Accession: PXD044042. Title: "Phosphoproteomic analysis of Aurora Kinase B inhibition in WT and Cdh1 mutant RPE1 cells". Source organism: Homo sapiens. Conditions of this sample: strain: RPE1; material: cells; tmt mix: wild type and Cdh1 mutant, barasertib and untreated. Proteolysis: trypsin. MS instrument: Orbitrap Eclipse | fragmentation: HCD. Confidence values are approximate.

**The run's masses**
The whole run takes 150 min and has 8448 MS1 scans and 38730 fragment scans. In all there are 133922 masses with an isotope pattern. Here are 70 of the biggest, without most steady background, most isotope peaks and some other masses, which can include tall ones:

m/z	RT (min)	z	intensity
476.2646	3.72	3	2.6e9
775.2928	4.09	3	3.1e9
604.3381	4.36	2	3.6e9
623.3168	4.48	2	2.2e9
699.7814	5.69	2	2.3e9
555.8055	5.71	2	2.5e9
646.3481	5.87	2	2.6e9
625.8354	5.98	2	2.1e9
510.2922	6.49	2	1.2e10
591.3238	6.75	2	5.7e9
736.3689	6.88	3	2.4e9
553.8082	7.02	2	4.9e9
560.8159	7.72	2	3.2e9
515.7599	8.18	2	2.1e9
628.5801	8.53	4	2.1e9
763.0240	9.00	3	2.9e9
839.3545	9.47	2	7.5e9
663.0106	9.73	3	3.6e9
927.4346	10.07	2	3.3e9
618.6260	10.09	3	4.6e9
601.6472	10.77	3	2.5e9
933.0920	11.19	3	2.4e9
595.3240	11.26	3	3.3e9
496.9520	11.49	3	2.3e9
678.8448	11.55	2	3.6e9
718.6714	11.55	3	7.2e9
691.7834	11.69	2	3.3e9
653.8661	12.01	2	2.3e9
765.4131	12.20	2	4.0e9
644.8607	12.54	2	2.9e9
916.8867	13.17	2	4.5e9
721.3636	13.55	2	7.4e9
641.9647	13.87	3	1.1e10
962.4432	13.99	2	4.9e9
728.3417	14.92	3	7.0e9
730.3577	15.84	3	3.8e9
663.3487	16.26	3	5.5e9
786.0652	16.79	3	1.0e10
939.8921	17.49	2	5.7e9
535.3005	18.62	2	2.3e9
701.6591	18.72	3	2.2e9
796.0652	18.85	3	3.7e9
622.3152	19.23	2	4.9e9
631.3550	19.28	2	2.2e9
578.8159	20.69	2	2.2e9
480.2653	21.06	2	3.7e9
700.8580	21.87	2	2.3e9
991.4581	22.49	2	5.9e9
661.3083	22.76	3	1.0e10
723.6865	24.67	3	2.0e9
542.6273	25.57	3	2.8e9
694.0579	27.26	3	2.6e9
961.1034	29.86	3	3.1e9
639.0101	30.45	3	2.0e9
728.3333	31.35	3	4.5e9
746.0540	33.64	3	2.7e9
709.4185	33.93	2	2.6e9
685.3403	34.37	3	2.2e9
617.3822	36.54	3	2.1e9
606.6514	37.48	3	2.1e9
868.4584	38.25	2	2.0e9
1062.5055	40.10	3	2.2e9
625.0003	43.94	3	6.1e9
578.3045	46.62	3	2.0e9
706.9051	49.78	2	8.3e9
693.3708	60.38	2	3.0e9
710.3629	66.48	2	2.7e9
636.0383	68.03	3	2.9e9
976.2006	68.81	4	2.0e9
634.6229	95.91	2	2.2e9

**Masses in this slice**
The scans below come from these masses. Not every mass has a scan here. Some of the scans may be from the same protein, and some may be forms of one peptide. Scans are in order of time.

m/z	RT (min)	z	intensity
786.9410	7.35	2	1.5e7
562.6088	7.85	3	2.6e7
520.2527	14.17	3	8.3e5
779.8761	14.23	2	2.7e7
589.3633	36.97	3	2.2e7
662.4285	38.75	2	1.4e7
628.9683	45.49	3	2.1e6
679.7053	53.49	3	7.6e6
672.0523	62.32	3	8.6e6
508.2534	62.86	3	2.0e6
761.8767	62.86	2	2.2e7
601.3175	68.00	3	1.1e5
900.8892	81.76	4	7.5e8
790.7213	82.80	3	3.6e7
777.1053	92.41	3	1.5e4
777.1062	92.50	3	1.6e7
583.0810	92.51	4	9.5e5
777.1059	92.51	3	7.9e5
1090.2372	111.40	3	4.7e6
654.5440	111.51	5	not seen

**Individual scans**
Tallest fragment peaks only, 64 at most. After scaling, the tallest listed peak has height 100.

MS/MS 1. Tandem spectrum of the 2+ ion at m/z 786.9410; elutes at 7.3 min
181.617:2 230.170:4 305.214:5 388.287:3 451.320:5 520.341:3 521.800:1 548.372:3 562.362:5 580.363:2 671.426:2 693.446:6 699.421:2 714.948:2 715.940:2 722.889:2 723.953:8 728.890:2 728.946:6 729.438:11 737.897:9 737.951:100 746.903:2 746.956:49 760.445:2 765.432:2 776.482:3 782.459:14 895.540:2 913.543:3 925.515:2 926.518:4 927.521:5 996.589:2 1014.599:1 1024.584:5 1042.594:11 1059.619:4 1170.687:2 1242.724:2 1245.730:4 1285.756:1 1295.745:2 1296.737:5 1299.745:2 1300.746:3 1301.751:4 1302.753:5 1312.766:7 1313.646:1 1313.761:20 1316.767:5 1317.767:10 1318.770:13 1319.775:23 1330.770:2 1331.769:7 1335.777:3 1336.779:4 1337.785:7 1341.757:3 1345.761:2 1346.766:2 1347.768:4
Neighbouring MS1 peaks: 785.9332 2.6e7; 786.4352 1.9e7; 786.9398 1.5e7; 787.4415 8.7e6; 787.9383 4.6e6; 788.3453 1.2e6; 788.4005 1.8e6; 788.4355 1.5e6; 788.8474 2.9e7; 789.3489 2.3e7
Putative IDs:
1. (tmtpro)-TRHT(ph)LEK(tmtpro)	near certain
Assignments:
mz,ion
737.951,parent-H3PO4²⁺
782.459,b4-H3PO4
693.446,y3
562.362,b2
451.320,y1
305.214,intact tag
1024.584,b6-H3PO4
913.543,y5-H3PO4
776.482,y4-H3PO4
580.363,y2
699.421,b3
895.540,b5-H3PO4
671.426,a3

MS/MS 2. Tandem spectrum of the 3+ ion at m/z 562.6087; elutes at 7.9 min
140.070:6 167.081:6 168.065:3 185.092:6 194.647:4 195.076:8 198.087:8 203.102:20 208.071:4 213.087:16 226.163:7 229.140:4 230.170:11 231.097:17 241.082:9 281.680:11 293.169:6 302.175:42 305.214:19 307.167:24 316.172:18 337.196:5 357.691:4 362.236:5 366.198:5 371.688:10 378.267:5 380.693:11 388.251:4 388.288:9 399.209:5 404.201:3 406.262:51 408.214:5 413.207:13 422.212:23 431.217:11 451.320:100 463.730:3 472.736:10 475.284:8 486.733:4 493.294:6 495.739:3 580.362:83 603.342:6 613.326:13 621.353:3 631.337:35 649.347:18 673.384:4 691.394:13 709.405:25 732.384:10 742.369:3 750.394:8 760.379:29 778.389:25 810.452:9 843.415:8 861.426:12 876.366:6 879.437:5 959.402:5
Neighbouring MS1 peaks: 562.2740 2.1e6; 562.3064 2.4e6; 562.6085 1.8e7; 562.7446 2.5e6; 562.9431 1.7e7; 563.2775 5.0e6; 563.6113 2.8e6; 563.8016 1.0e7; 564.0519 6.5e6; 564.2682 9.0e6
Putative IDs:
1. (tmtpro)-TSS(ph)SETEEK(tmtpro)	toss-up
2. (tmtpro)-TSSS(ph)ETEEK(tmtpro)	long shot
Localization is not certain.
Assignments (top candidate):
mz,ion
451.320,y1
580.362,y2
406.262,b1
778.389,b5-H3PO4
709.405,y3
203.102,int. ET-CO
305.214,intact tag
649.347,b4-H3PO4
231.097,int. ET
213.087,int. ET-H2O
691.394,y3-H2O
281.680,y2-H2O²⁺
810.452,y4
843.415,parent²⁺
475.284,b2-H2O
226.163,y1²⁺
876.366,b5
493.294,b2
378.267,a1
959.402,b6-H2O
879.437,b6-H3PO4

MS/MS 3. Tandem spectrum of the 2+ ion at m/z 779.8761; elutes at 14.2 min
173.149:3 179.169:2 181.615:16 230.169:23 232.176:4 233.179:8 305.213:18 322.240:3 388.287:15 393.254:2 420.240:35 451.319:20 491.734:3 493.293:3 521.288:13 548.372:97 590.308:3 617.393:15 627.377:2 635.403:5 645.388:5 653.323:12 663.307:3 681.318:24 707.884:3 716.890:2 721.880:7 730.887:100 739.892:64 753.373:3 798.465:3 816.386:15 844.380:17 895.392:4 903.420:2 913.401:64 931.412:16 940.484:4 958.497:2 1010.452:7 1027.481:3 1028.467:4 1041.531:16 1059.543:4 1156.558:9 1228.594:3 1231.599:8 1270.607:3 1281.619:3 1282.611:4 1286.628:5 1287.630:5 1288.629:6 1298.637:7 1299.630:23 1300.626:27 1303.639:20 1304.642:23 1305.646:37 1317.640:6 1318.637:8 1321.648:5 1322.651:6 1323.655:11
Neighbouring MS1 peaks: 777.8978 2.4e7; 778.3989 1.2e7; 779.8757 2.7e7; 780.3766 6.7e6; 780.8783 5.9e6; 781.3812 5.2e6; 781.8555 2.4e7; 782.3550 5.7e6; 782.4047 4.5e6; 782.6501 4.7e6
Putative IDs:
1. (tmtpro)-DTC(cam)YS(ph)PK(tmtpro)	near certain
Assignments:
mz,ion
730.887,parent-H3PO4²⁺
548.372,y2
913.401,b5-H3PO4
420.240,b1
681.318,b3
451.319,y1
305.213,intact tag
844.380,b4
1041.531,y6-H3PO4
617.393,y3-H3PO4
816.386,a4
521.288,b2
653.323,a3
1010.452,b6-H3PO4
940.484,y5-H3PO4
493.293,a2
663.307,b3-H2O

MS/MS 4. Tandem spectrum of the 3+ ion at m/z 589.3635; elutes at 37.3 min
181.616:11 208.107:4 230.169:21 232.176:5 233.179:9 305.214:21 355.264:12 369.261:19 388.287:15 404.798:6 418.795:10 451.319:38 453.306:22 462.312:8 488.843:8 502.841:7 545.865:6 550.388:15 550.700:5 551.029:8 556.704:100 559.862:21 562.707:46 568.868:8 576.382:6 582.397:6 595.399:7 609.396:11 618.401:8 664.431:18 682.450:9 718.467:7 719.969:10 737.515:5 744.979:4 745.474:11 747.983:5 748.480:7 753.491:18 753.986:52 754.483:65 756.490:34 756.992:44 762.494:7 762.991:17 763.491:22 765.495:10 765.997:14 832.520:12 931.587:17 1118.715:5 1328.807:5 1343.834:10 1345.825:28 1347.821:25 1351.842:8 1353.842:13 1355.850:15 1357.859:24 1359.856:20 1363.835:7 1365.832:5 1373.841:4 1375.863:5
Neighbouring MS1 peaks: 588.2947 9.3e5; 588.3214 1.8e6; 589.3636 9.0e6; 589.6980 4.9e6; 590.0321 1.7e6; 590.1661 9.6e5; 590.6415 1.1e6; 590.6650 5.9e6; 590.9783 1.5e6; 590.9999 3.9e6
Putative IDs:
1. (tmtpro)-K(tmtpro)VS(ph)VNVK(tmtpro)	near certain
Assignments:
mz,ion
556.704,parent-H3PO4³⁺
451.319,y1
763.491,y4
453.306,b3-H3PO4²⁺
559.862,b5-H3PO4²⁺
305.214,intact tag
369.261,b1²⁺
664.431,y3
931.587,y6-H3PO4
550.388,y2
832.520,y5-H3PO4
609.396,b6-H3PO4²⁺
418.795,b2²⁺
502.841,b4-H3PO4²⁺
737.515,b1
1118.715,b5-H3PO4

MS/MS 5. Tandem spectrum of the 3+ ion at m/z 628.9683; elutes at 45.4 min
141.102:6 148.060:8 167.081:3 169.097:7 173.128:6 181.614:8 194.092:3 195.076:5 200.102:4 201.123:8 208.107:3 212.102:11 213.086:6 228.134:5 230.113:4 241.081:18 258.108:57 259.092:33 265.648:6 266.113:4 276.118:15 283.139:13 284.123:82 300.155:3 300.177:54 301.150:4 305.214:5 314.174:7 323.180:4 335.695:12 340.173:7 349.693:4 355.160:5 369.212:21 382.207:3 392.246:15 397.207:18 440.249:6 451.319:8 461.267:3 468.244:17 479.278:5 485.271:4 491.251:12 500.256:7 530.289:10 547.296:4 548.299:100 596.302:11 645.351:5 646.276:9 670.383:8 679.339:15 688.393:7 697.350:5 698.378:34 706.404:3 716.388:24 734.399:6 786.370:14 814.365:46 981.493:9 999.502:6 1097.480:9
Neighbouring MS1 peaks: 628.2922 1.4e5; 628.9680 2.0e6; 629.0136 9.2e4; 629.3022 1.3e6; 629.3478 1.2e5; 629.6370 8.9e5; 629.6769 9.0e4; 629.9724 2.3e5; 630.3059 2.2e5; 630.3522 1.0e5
Putative IDs:
1. (tmtpro)-SSS(ph)PAPADIAQTVQE	near certain
Assignments:
mz,ion
548.299,b3-H3PO4
284.123,int. PAD
258.108,y2-H2O
814.365,b5
259.092,y2-NH3
716.388,b5-H3PO4
397.207,int. PADI
468.244,int. PADIA
392.246,b1
276.118,y2
786.370,a5
283.139,int. AQT-H2O
212.102,int. QT-H2O
596.302,parent-H3PO4³⁺
646.276,b3
1097.480,b8
148.060,y1
201.123,int. TV
169.097,int. PA
999.502,b8-H3PO4
141.102,int. PA-CO
173.128,int. TV-CO
305.214,intact tag
479.278,b2
355.160,int. APAD
228.134,int. VQ
645.351,b4-H3PO4
301.150,int. AQT
200.102,int. AQ
230.113,int. QT
300.155,int. ADI
461.267,b2-H2O

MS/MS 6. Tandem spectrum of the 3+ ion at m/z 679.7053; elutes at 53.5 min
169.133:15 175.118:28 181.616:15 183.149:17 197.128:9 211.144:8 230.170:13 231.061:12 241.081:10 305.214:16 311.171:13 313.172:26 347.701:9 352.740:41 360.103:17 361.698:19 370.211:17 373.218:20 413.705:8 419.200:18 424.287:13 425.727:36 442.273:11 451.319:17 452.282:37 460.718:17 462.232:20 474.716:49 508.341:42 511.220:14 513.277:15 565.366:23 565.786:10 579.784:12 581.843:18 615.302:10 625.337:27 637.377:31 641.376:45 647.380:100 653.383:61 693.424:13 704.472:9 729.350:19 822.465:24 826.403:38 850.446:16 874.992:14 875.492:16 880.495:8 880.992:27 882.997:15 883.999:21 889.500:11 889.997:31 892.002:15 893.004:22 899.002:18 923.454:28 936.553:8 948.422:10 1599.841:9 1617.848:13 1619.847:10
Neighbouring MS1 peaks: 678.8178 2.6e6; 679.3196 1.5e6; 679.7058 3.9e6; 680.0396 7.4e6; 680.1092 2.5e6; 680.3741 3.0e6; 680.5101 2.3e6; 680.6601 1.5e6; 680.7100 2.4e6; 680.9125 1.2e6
Putative IDs:
1. (tmtpro)-FIQELSGSS(ph)PK(tmtpro)R	toss-up
2. (tmtpro)-FIQELS(ph)GSSPK(tmtpro)R	long shot
3. (tmtpro)-FIQELSGS(ph)SPK(tmtpro)R	long shot
Localization is not certain.
Assignments (top candidate):
mz,ion
352.740,y3²⁺
452.282,b1
175.118,y1
822.465,b4
565.366,b2
305.214,intact tag
693.424,b3
424.287,a1
704.472,y3

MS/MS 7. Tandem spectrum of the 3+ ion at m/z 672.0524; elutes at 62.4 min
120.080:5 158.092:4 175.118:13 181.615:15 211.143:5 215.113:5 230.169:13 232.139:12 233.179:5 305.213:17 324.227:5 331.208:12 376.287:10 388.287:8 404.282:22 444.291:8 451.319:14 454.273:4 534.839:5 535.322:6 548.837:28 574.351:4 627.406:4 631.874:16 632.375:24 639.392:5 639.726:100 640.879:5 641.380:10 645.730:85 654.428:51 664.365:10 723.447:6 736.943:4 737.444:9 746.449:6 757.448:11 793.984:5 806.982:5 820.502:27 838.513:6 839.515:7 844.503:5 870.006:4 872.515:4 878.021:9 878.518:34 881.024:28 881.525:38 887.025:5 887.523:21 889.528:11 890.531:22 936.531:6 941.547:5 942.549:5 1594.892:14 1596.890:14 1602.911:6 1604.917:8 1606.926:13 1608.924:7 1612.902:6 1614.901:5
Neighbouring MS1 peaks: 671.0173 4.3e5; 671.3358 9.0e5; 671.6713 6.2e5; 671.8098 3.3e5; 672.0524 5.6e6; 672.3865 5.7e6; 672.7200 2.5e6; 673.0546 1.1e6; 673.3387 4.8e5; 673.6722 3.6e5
Putative IDs:
1. (tmtpro)-VMEK(tmtpro)PS(ph)PLLVGR	near certain
Assignments:
mz,ion
654.428,y6
548.837,b4²⁺
820.502,y8-H3PO4
632.375,b6-H3PO4²⁺+i
404.282,b1
305.213,intact tag
631.874,b6-H3PO4²⁺
175.118,y1
331.208,y3
232.139,y2
664.365,b3
376.287,a1
444.291,y4
723.447,y7-H3PO4
535.322,b2
324.227,int. PLL
639.392,parent-H3PO4³⁺
215.113,y2-NH3
158.092,y1-NH3
736.943,b8-H3PO4²⁺

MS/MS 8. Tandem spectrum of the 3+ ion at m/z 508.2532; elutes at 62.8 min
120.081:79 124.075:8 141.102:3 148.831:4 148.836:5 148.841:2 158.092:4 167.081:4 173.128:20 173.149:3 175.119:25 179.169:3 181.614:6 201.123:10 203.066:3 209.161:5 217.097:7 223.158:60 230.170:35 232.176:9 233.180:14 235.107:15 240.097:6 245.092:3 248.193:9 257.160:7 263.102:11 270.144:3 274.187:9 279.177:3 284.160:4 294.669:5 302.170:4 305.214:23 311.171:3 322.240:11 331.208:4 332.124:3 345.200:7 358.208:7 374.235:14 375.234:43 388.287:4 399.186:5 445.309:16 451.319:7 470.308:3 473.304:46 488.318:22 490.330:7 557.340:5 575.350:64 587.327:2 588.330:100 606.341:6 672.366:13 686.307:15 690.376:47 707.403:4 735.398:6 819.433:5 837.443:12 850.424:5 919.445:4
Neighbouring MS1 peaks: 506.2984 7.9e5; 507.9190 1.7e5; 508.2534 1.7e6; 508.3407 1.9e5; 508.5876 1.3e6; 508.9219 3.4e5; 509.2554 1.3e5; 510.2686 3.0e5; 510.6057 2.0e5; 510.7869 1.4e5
Putative IDs:
1. (tmtpro)-S(ph)VDFDSLTVR	near certain
Assignments:
mz,ion
588.330,b3-H3PO4
120.081,F immonium
575.350,y5
690.376,y6
473.304,b2-H3PO4
375.234,y3
175.119,y1
305.214,intact tag
488.318,y4
173.128,int. SL-CO
235.107,int. DF-CO
686.307,b3
672.366,y6-H2O
837.443,y7
263.102,int. DF
201.123,int. SL
274.187,y2
257.160,y2-NH3
358.208,y3-NH3
735.398,b4-H3PO4
557.340,y5-H2O
850.424,b5-H3PO4
819.433,y7-H2O
158.092,y1-NH3
284.160,int. SLT-H2O
302.170,int. SLT
279.177,y5-H2O²⁺
470.308,y4-H2O
203.066,int. DS

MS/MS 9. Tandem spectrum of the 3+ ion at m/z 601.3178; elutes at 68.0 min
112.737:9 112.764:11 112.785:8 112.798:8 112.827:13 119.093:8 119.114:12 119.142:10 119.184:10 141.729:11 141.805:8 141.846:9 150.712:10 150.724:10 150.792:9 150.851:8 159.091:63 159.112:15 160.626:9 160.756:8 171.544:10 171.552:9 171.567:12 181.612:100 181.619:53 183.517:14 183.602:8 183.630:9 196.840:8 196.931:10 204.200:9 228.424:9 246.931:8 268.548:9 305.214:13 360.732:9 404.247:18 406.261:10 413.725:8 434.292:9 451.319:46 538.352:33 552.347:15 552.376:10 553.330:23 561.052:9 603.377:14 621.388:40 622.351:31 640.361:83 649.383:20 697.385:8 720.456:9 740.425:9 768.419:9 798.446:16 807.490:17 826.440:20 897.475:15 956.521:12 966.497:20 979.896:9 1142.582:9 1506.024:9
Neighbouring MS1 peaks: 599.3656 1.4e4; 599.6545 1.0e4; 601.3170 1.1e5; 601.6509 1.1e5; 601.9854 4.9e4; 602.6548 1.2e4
Putative IDs:
1. (tmtpro)-TFSWASVT(ph)SK(tmtpro)	very likely
Assignments:
mz,ion
640.361,b3
159.091,W immonium
451.319,y1
621.388,y3-H3PO4
538.352,y2
622.351,b3-H2O
553.330,b2
826.440,b4
966.497,b6-H2O
404.247,y5-H3PO4²⁺
807.490,y5-H3PO4
798.446,a4
897.475,b5
305.214,intact tag
406.261,b1
720.456,y4-H3PO4
360.732,y4-H3PO4²⁺
434.292,y1-NH3

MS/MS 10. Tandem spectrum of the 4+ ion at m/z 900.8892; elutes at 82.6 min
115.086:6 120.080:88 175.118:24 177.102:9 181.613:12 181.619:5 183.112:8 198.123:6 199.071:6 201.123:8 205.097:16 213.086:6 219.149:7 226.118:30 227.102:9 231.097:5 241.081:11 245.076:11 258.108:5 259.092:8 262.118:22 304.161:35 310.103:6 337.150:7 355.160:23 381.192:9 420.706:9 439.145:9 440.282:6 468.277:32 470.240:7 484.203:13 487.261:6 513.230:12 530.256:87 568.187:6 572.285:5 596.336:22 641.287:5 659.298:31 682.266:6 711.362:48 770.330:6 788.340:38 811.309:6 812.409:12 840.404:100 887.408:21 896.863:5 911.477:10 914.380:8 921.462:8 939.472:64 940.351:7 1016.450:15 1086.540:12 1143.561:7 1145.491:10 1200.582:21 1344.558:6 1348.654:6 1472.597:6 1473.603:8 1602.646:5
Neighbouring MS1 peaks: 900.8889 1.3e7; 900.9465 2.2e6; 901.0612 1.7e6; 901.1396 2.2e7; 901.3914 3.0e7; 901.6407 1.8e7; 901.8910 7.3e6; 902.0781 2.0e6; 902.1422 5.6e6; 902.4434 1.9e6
Putative IDs:
1. (tmtpro)-YQDEVFGGFVTEPQEES(ph)EEEVEEPEER	likely
2. (tmtpro)-YQDEVFGGFVT(ph)EPQEESEEEVEEPEER	long shot
Localization is not certain.
Assignments (top candidate):
mz,ion
840.404,b4
120.080,F immonium
530.256,y4
939.472,b5
711.362,b3
788.340,y6
304.161,y2
468.277,b1
659.298,y5
226.118,int. PQ
175.118,y1
355.160,int. EPQ
596.336,b2
262.118,int. FGG
1200.582,b8
887.408,y7
205.097,int. FG
1016.450,y8
484.203,int. EPQE
1086.540,b6
812.409,a4
513.230,y4-NH3
245.076,int. DE
241.081,int. EE-H2O
911.477,a5
1145.491,y9
227.102,int. EP
177.102,int. FG-CO
259.092,int. EE
201.123,int. VT
1473.603,y12-H3PO4+i
921.462,b5-H2O
183.112,int. VT-H2O
337.150,int. EPQ-H2O
1143.561,b7
213.086,int. TE-H2O
440.282,a1
770.330,y6-H2O
198.123,int. PQ-CO
1472.597,y12-H3PO4
258.108,int. QE
231.097,int. TE
641.287,y5-H2O

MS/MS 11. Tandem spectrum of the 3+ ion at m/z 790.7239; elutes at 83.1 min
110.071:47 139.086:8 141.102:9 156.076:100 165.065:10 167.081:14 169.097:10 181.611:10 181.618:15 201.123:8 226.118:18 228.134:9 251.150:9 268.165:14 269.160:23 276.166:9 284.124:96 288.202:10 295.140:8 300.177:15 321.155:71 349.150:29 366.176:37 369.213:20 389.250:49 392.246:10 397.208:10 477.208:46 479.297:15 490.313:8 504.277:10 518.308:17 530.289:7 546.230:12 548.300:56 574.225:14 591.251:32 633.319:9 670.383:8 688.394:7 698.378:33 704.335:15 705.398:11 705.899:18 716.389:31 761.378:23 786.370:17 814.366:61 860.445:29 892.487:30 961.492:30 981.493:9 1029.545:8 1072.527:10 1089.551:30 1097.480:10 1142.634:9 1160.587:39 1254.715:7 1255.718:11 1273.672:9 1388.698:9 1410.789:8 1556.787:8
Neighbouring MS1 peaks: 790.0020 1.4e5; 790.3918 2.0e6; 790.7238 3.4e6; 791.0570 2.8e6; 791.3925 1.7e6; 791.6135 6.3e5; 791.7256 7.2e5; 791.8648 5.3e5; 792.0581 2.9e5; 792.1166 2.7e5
Compared with scan 5, the neutral mass is about 485.27 Da heavier. Recurring here: that scan's b1, b5 and b8. Moved by the same mass: scan 5's y1 to 633.319 (y5 here), y2 to 761.378 (y6 here).
Putative IDs:
1. (tmtpro)-SSS(ph)PAPADIAQTVQEDLRT	likely
2. (tmtpro)-SS(ph)SPAPADIAQTVQEDLRT	long shot
Localization is not certain.
Assignments (top candidate):
mz,ion
284.124,int. PAD
814.366,b5
548.300,b3-H3PO4
389.250,y3
1160.587,y10
716.389,b5-H3PO4
961.492,y8
1089.551,y9
860.445,y7
761.378,y6
786.370,a5
392.246,b1
1097.480,b8
397.208,int. PADI
504.277,y4
1072.527,y9-NH3
1273.672,y11
1388.698,y12
633.319,y5
276.166,y2
1556.787,y14

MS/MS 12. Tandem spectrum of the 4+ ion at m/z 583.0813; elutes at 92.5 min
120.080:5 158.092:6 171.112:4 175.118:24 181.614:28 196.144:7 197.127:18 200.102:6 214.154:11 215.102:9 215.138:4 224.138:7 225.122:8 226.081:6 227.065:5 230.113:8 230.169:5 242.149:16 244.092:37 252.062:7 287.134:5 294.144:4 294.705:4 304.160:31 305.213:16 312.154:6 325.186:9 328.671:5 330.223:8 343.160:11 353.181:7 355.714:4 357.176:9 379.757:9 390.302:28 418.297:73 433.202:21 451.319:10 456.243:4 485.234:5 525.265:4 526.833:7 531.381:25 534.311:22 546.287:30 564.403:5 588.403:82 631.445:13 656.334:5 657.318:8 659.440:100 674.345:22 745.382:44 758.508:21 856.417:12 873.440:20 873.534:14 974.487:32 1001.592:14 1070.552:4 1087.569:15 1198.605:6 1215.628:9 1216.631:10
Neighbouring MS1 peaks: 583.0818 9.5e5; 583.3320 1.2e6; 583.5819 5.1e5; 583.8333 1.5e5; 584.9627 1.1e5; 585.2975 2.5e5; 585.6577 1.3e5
Putative IDs:
1. (tmtpro)-IIGAVDQIQLTQAQLEER	near certain
Assignments:
mz,ion
659.440,b4
588.403,b3
418.297,b1
745.382,y6
244.092,int. DQ
974.487,y8
304.160,y2
546.287,y4
390.302,a1
531.381,b2
175.118,y1
674.345,y5
433.202,y3
758.508,b5
873.440,y7
197.127,int. LT-H2O
242.149,int. QI
305.213,intact tag
1087.569,y9
873.534,b6
1001.592,b7
631.445,a4
856.417,y7-NH3
343.160,int. VDQ
214.154,int. QI-CO
1216.631,y10+i
1215.628,y10
215.102,int. VD
357.176,int. DQI
230.113,int. TQ
657.318,y5-NH3
1198.605,y10-NH3
200.102,int. QA
158.092,y1-NH3
287.134,y2-NH3
485.234,int. DQIQ
656.334,y5-H2O
328.671,y5-H2O²⁺
215.138,int. LT
171.112,int. IG
1070.552,y9-NH3
456.243,int. VDQI

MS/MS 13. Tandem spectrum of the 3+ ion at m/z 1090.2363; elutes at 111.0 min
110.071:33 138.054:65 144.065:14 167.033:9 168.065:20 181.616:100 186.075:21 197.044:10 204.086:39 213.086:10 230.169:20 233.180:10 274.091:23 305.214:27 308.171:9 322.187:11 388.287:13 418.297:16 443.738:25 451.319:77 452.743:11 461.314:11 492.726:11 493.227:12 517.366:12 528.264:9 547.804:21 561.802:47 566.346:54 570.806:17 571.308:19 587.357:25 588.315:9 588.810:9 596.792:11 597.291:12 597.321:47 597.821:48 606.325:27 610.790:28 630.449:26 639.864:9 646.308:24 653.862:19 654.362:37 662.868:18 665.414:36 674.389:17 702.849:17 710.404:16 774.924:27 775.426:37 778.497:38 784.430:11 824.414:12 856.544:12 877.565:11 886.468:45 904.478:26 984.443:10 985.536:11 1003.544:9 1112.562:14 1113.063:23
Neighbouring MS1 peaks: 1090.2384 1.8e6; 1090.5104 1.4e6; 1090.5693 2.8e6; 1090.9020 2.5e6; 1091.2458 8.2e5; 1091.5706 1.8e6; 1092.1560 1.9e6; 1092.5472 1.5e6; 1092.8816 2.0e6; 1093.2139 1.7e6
Putative IDs:
1. (tmtpro)-RGSS(ph)PDVHALLEITEESDAVLVDK(tmtpro)	toss-up
2. (tmtpro)-RGS(ph)SPDVHALLEITEESDAVLVDK(tmtpro)	long shot
Localization is not certain.
Assignments (top candidate):
mz,ion
451.319,y1
566.346,y2
597.821,b9-H3PO4²⁺+i
561.802,b8-H3PO4²⁺
597.321,b9-H3PO4²⁺
886.468,b6-H3PO4
778.497,y4
775.426,b12-H3PO4²⁺+i
665.414,y3
110.071,H immonium
610.790,b8²⁺
774.924,b12-H3PO4²⁺
305.214,intact tag
587.357,b3-H2O
443.738,b6-H3PO4²⁺
646.308,b9²⁺
653.862,b10-H3PO4²⁺
702.849,b10²⁺
674.389,b4-H3PO4
710.404,b11-H3PO4²⁺
493.227,b6²⁺+i
985.536,b7-H3PO4
492.726,b6²⁺
461.314,b1
322.187,int. HAL
877.565,y5
984.443,b6
213.086,int. PD
308.171,int. VHA

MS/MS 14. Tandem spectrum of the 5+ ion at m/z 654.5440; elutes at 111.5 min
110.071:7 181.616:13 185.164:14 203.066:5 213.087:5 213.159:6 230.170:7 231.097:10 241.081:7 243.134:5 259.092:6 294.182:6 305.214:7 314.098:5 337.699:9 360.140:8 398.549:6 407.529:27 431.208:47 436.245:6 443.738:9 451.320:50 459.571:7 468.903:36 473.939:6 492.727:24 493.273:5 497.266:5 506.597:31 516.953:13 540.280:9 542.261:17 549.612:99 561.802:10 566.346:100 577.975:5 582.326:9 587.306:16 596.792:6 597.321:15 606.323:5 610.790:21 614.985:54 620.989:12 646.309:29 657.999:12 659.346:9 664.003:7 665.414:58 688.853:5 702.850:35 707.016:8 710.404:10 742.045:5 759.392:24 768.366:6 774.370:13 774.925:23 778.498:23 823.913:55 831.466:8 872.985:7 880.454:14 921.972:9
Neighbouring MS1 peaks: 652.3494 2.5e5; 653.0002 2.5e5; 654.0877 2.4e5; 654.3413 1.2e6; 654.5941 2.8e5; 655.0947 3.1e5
Putative IDs:
1. (tmtpro)-RGS(ph)SPDVHALLEITEESDAVLVDK(tmtpro)	toss-up
2. (tmtpro)-RGSS(ph)PDVHALLEITEESDAVLVDK(tmtpro)	toss-up
Localization is not certain.
Assignments (top candidate):
mz,ion
566.346,y2
549.612,b12³⁺
665.414,y3
823.913,b12²⁺
451.320,y1
431.208,b9³⁺
468.903,b10³⁺
702.850,b10²⁺
506.597,b11³⁺
646.309,b9²⁺
407.529,b8³⁺
759.392,b11²⁺
492.727,b6²⁺
774.925,b12-H3PO4²⁺
778.498,y4
610.790,b8²⁺
542.261,b7²⁺
587.306,b13³⁺
597.321,b9-H3PO4²⁺
880.454,b13²⁺
185.164,int. VL-CO
774.370,b18³⁺
620.989,b14³⁺
710.404,b11-H3PO4²⁺
231.097,int. TE
561.802,b8-H3PO4²⁺
921.972,b14-H2O²⁺
337.699,b4-H3PO4²⁺
443.738,b6-H3PO4²⁺
707.016,b16³⁺
831.466,b13-H3PO4²⁺
360.140,int. TEE
110.071,H immonium
664.003,b15³⁺
305.214,intact tag
241.081,int. EE-H2O
213.159,int. VL
294.182,b3-H3PO4²⁺
259.092,int. EE
213.087,int. PD
243.134,int. LE
203.066,int. SD
493.273,b7-H3PO4²⁺

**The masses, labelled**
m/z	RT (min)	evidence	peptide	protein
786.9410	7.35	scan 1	(tmtpro)-TRHT(ph)LEK(tmtpro)	CAVIN1
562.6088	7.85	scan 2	(tmtpro)-TSS(ph)SETEEK(tmtpro) (site uncertain)	CD2AP
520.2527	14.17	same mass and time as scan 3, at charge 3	(tmtpro)-DTC(cam)YS(ph)PK(tmtpro)	CD2AP
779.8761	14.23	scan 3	(tmtpro)-DTC(cam)YS(ph)PK(tmtpro)	CD2AP
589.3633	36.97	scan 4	(tmtpro)-K(tmtpro)VS(ph)VNVK(tmtpro)	CAVIN1
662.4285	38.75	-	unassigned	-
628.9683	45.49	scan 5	(tmtpro)-SSS(ph)PAPADIAQTVQE	G3BP1
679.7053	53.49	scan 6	(tmtpro)-FIQELSGSS(ph)PK(tmtpro)R (site uncertain)	TFAP4
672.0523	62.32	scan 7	(tmtpro)-VMEK(tmtpro)PS(ph)PLLVGR	G3BP1 (or a close relative)
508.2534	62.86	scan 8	(tmtpro)-S(ph)VDFDSLTVR	CD2AP
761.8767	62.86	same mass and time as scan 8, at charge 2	(tmtpro)-S(ph)VDFDSLTVR	CD2AP
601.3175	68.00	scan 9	(tmtpro)-TFSWASVT(ph)SK(tmtpro)	G3BP1
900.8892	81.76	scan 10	(tmtpro)-YQDEVFGGFVTEPQEES(ph)EEEVEEPEER (site uncertain)	G3BP1
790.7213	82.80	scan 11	(tmtpro)-SSS(ph)PAPADIAQTVQEDLRT (site uncertain)	G3BP1
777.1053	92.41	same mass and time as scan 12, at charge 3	(tmtpro)-IIGAVDQIQLTQAQLEER	CAVIN1
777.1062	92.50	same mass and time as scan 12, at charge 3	(tmtpro)-IIGAVDQIQLTQAQLEER	CAVIN1
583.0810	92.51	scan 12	(tmtpro)-IIGAVDQIQLTQAQLEER	CAVIN1
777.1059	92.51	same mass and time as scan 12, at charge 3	(tmtpro)-IIGAVDQIQLTQAQLEER	CAVIN1
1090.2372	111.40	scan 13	(tmtpro)-RGSS(ph)PDVHALLEITEESDAVLVDK(tmtpro) (site uncertain)	CAVIN1
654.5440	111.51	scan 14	(tmtpro)-RGS(ph)SPDVHALLEITEESDAVLVDK(tmtpro) (site uncertain)	CAVIN1

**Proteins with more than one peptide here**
- Scans 1, 4, 12, 13 and 14: 4 peptides of Caveolae-associated protein 1 (CAVIN1, Q6NZI2). These scans cover residues 61-78, 116-122, 266-272 and 363-386 of its 390 residues.
- Scans 2, 3 and 8: 3 peptides of CD2-associated protein (CD2AP, Q9Y5K6). These scans cover residues 231-239, 458-467 and 538-544 of its 639 residues.
- Scans 5, 7, 9, 10 and 11: 5 peptides of Ras GTPase-activating protein-binding protein 1 (G3BP1, Q13283). These scans cover residues 2-13, 133-159 and 230-257 of its 466 residues. 1 of the peptides could also come from a close relative.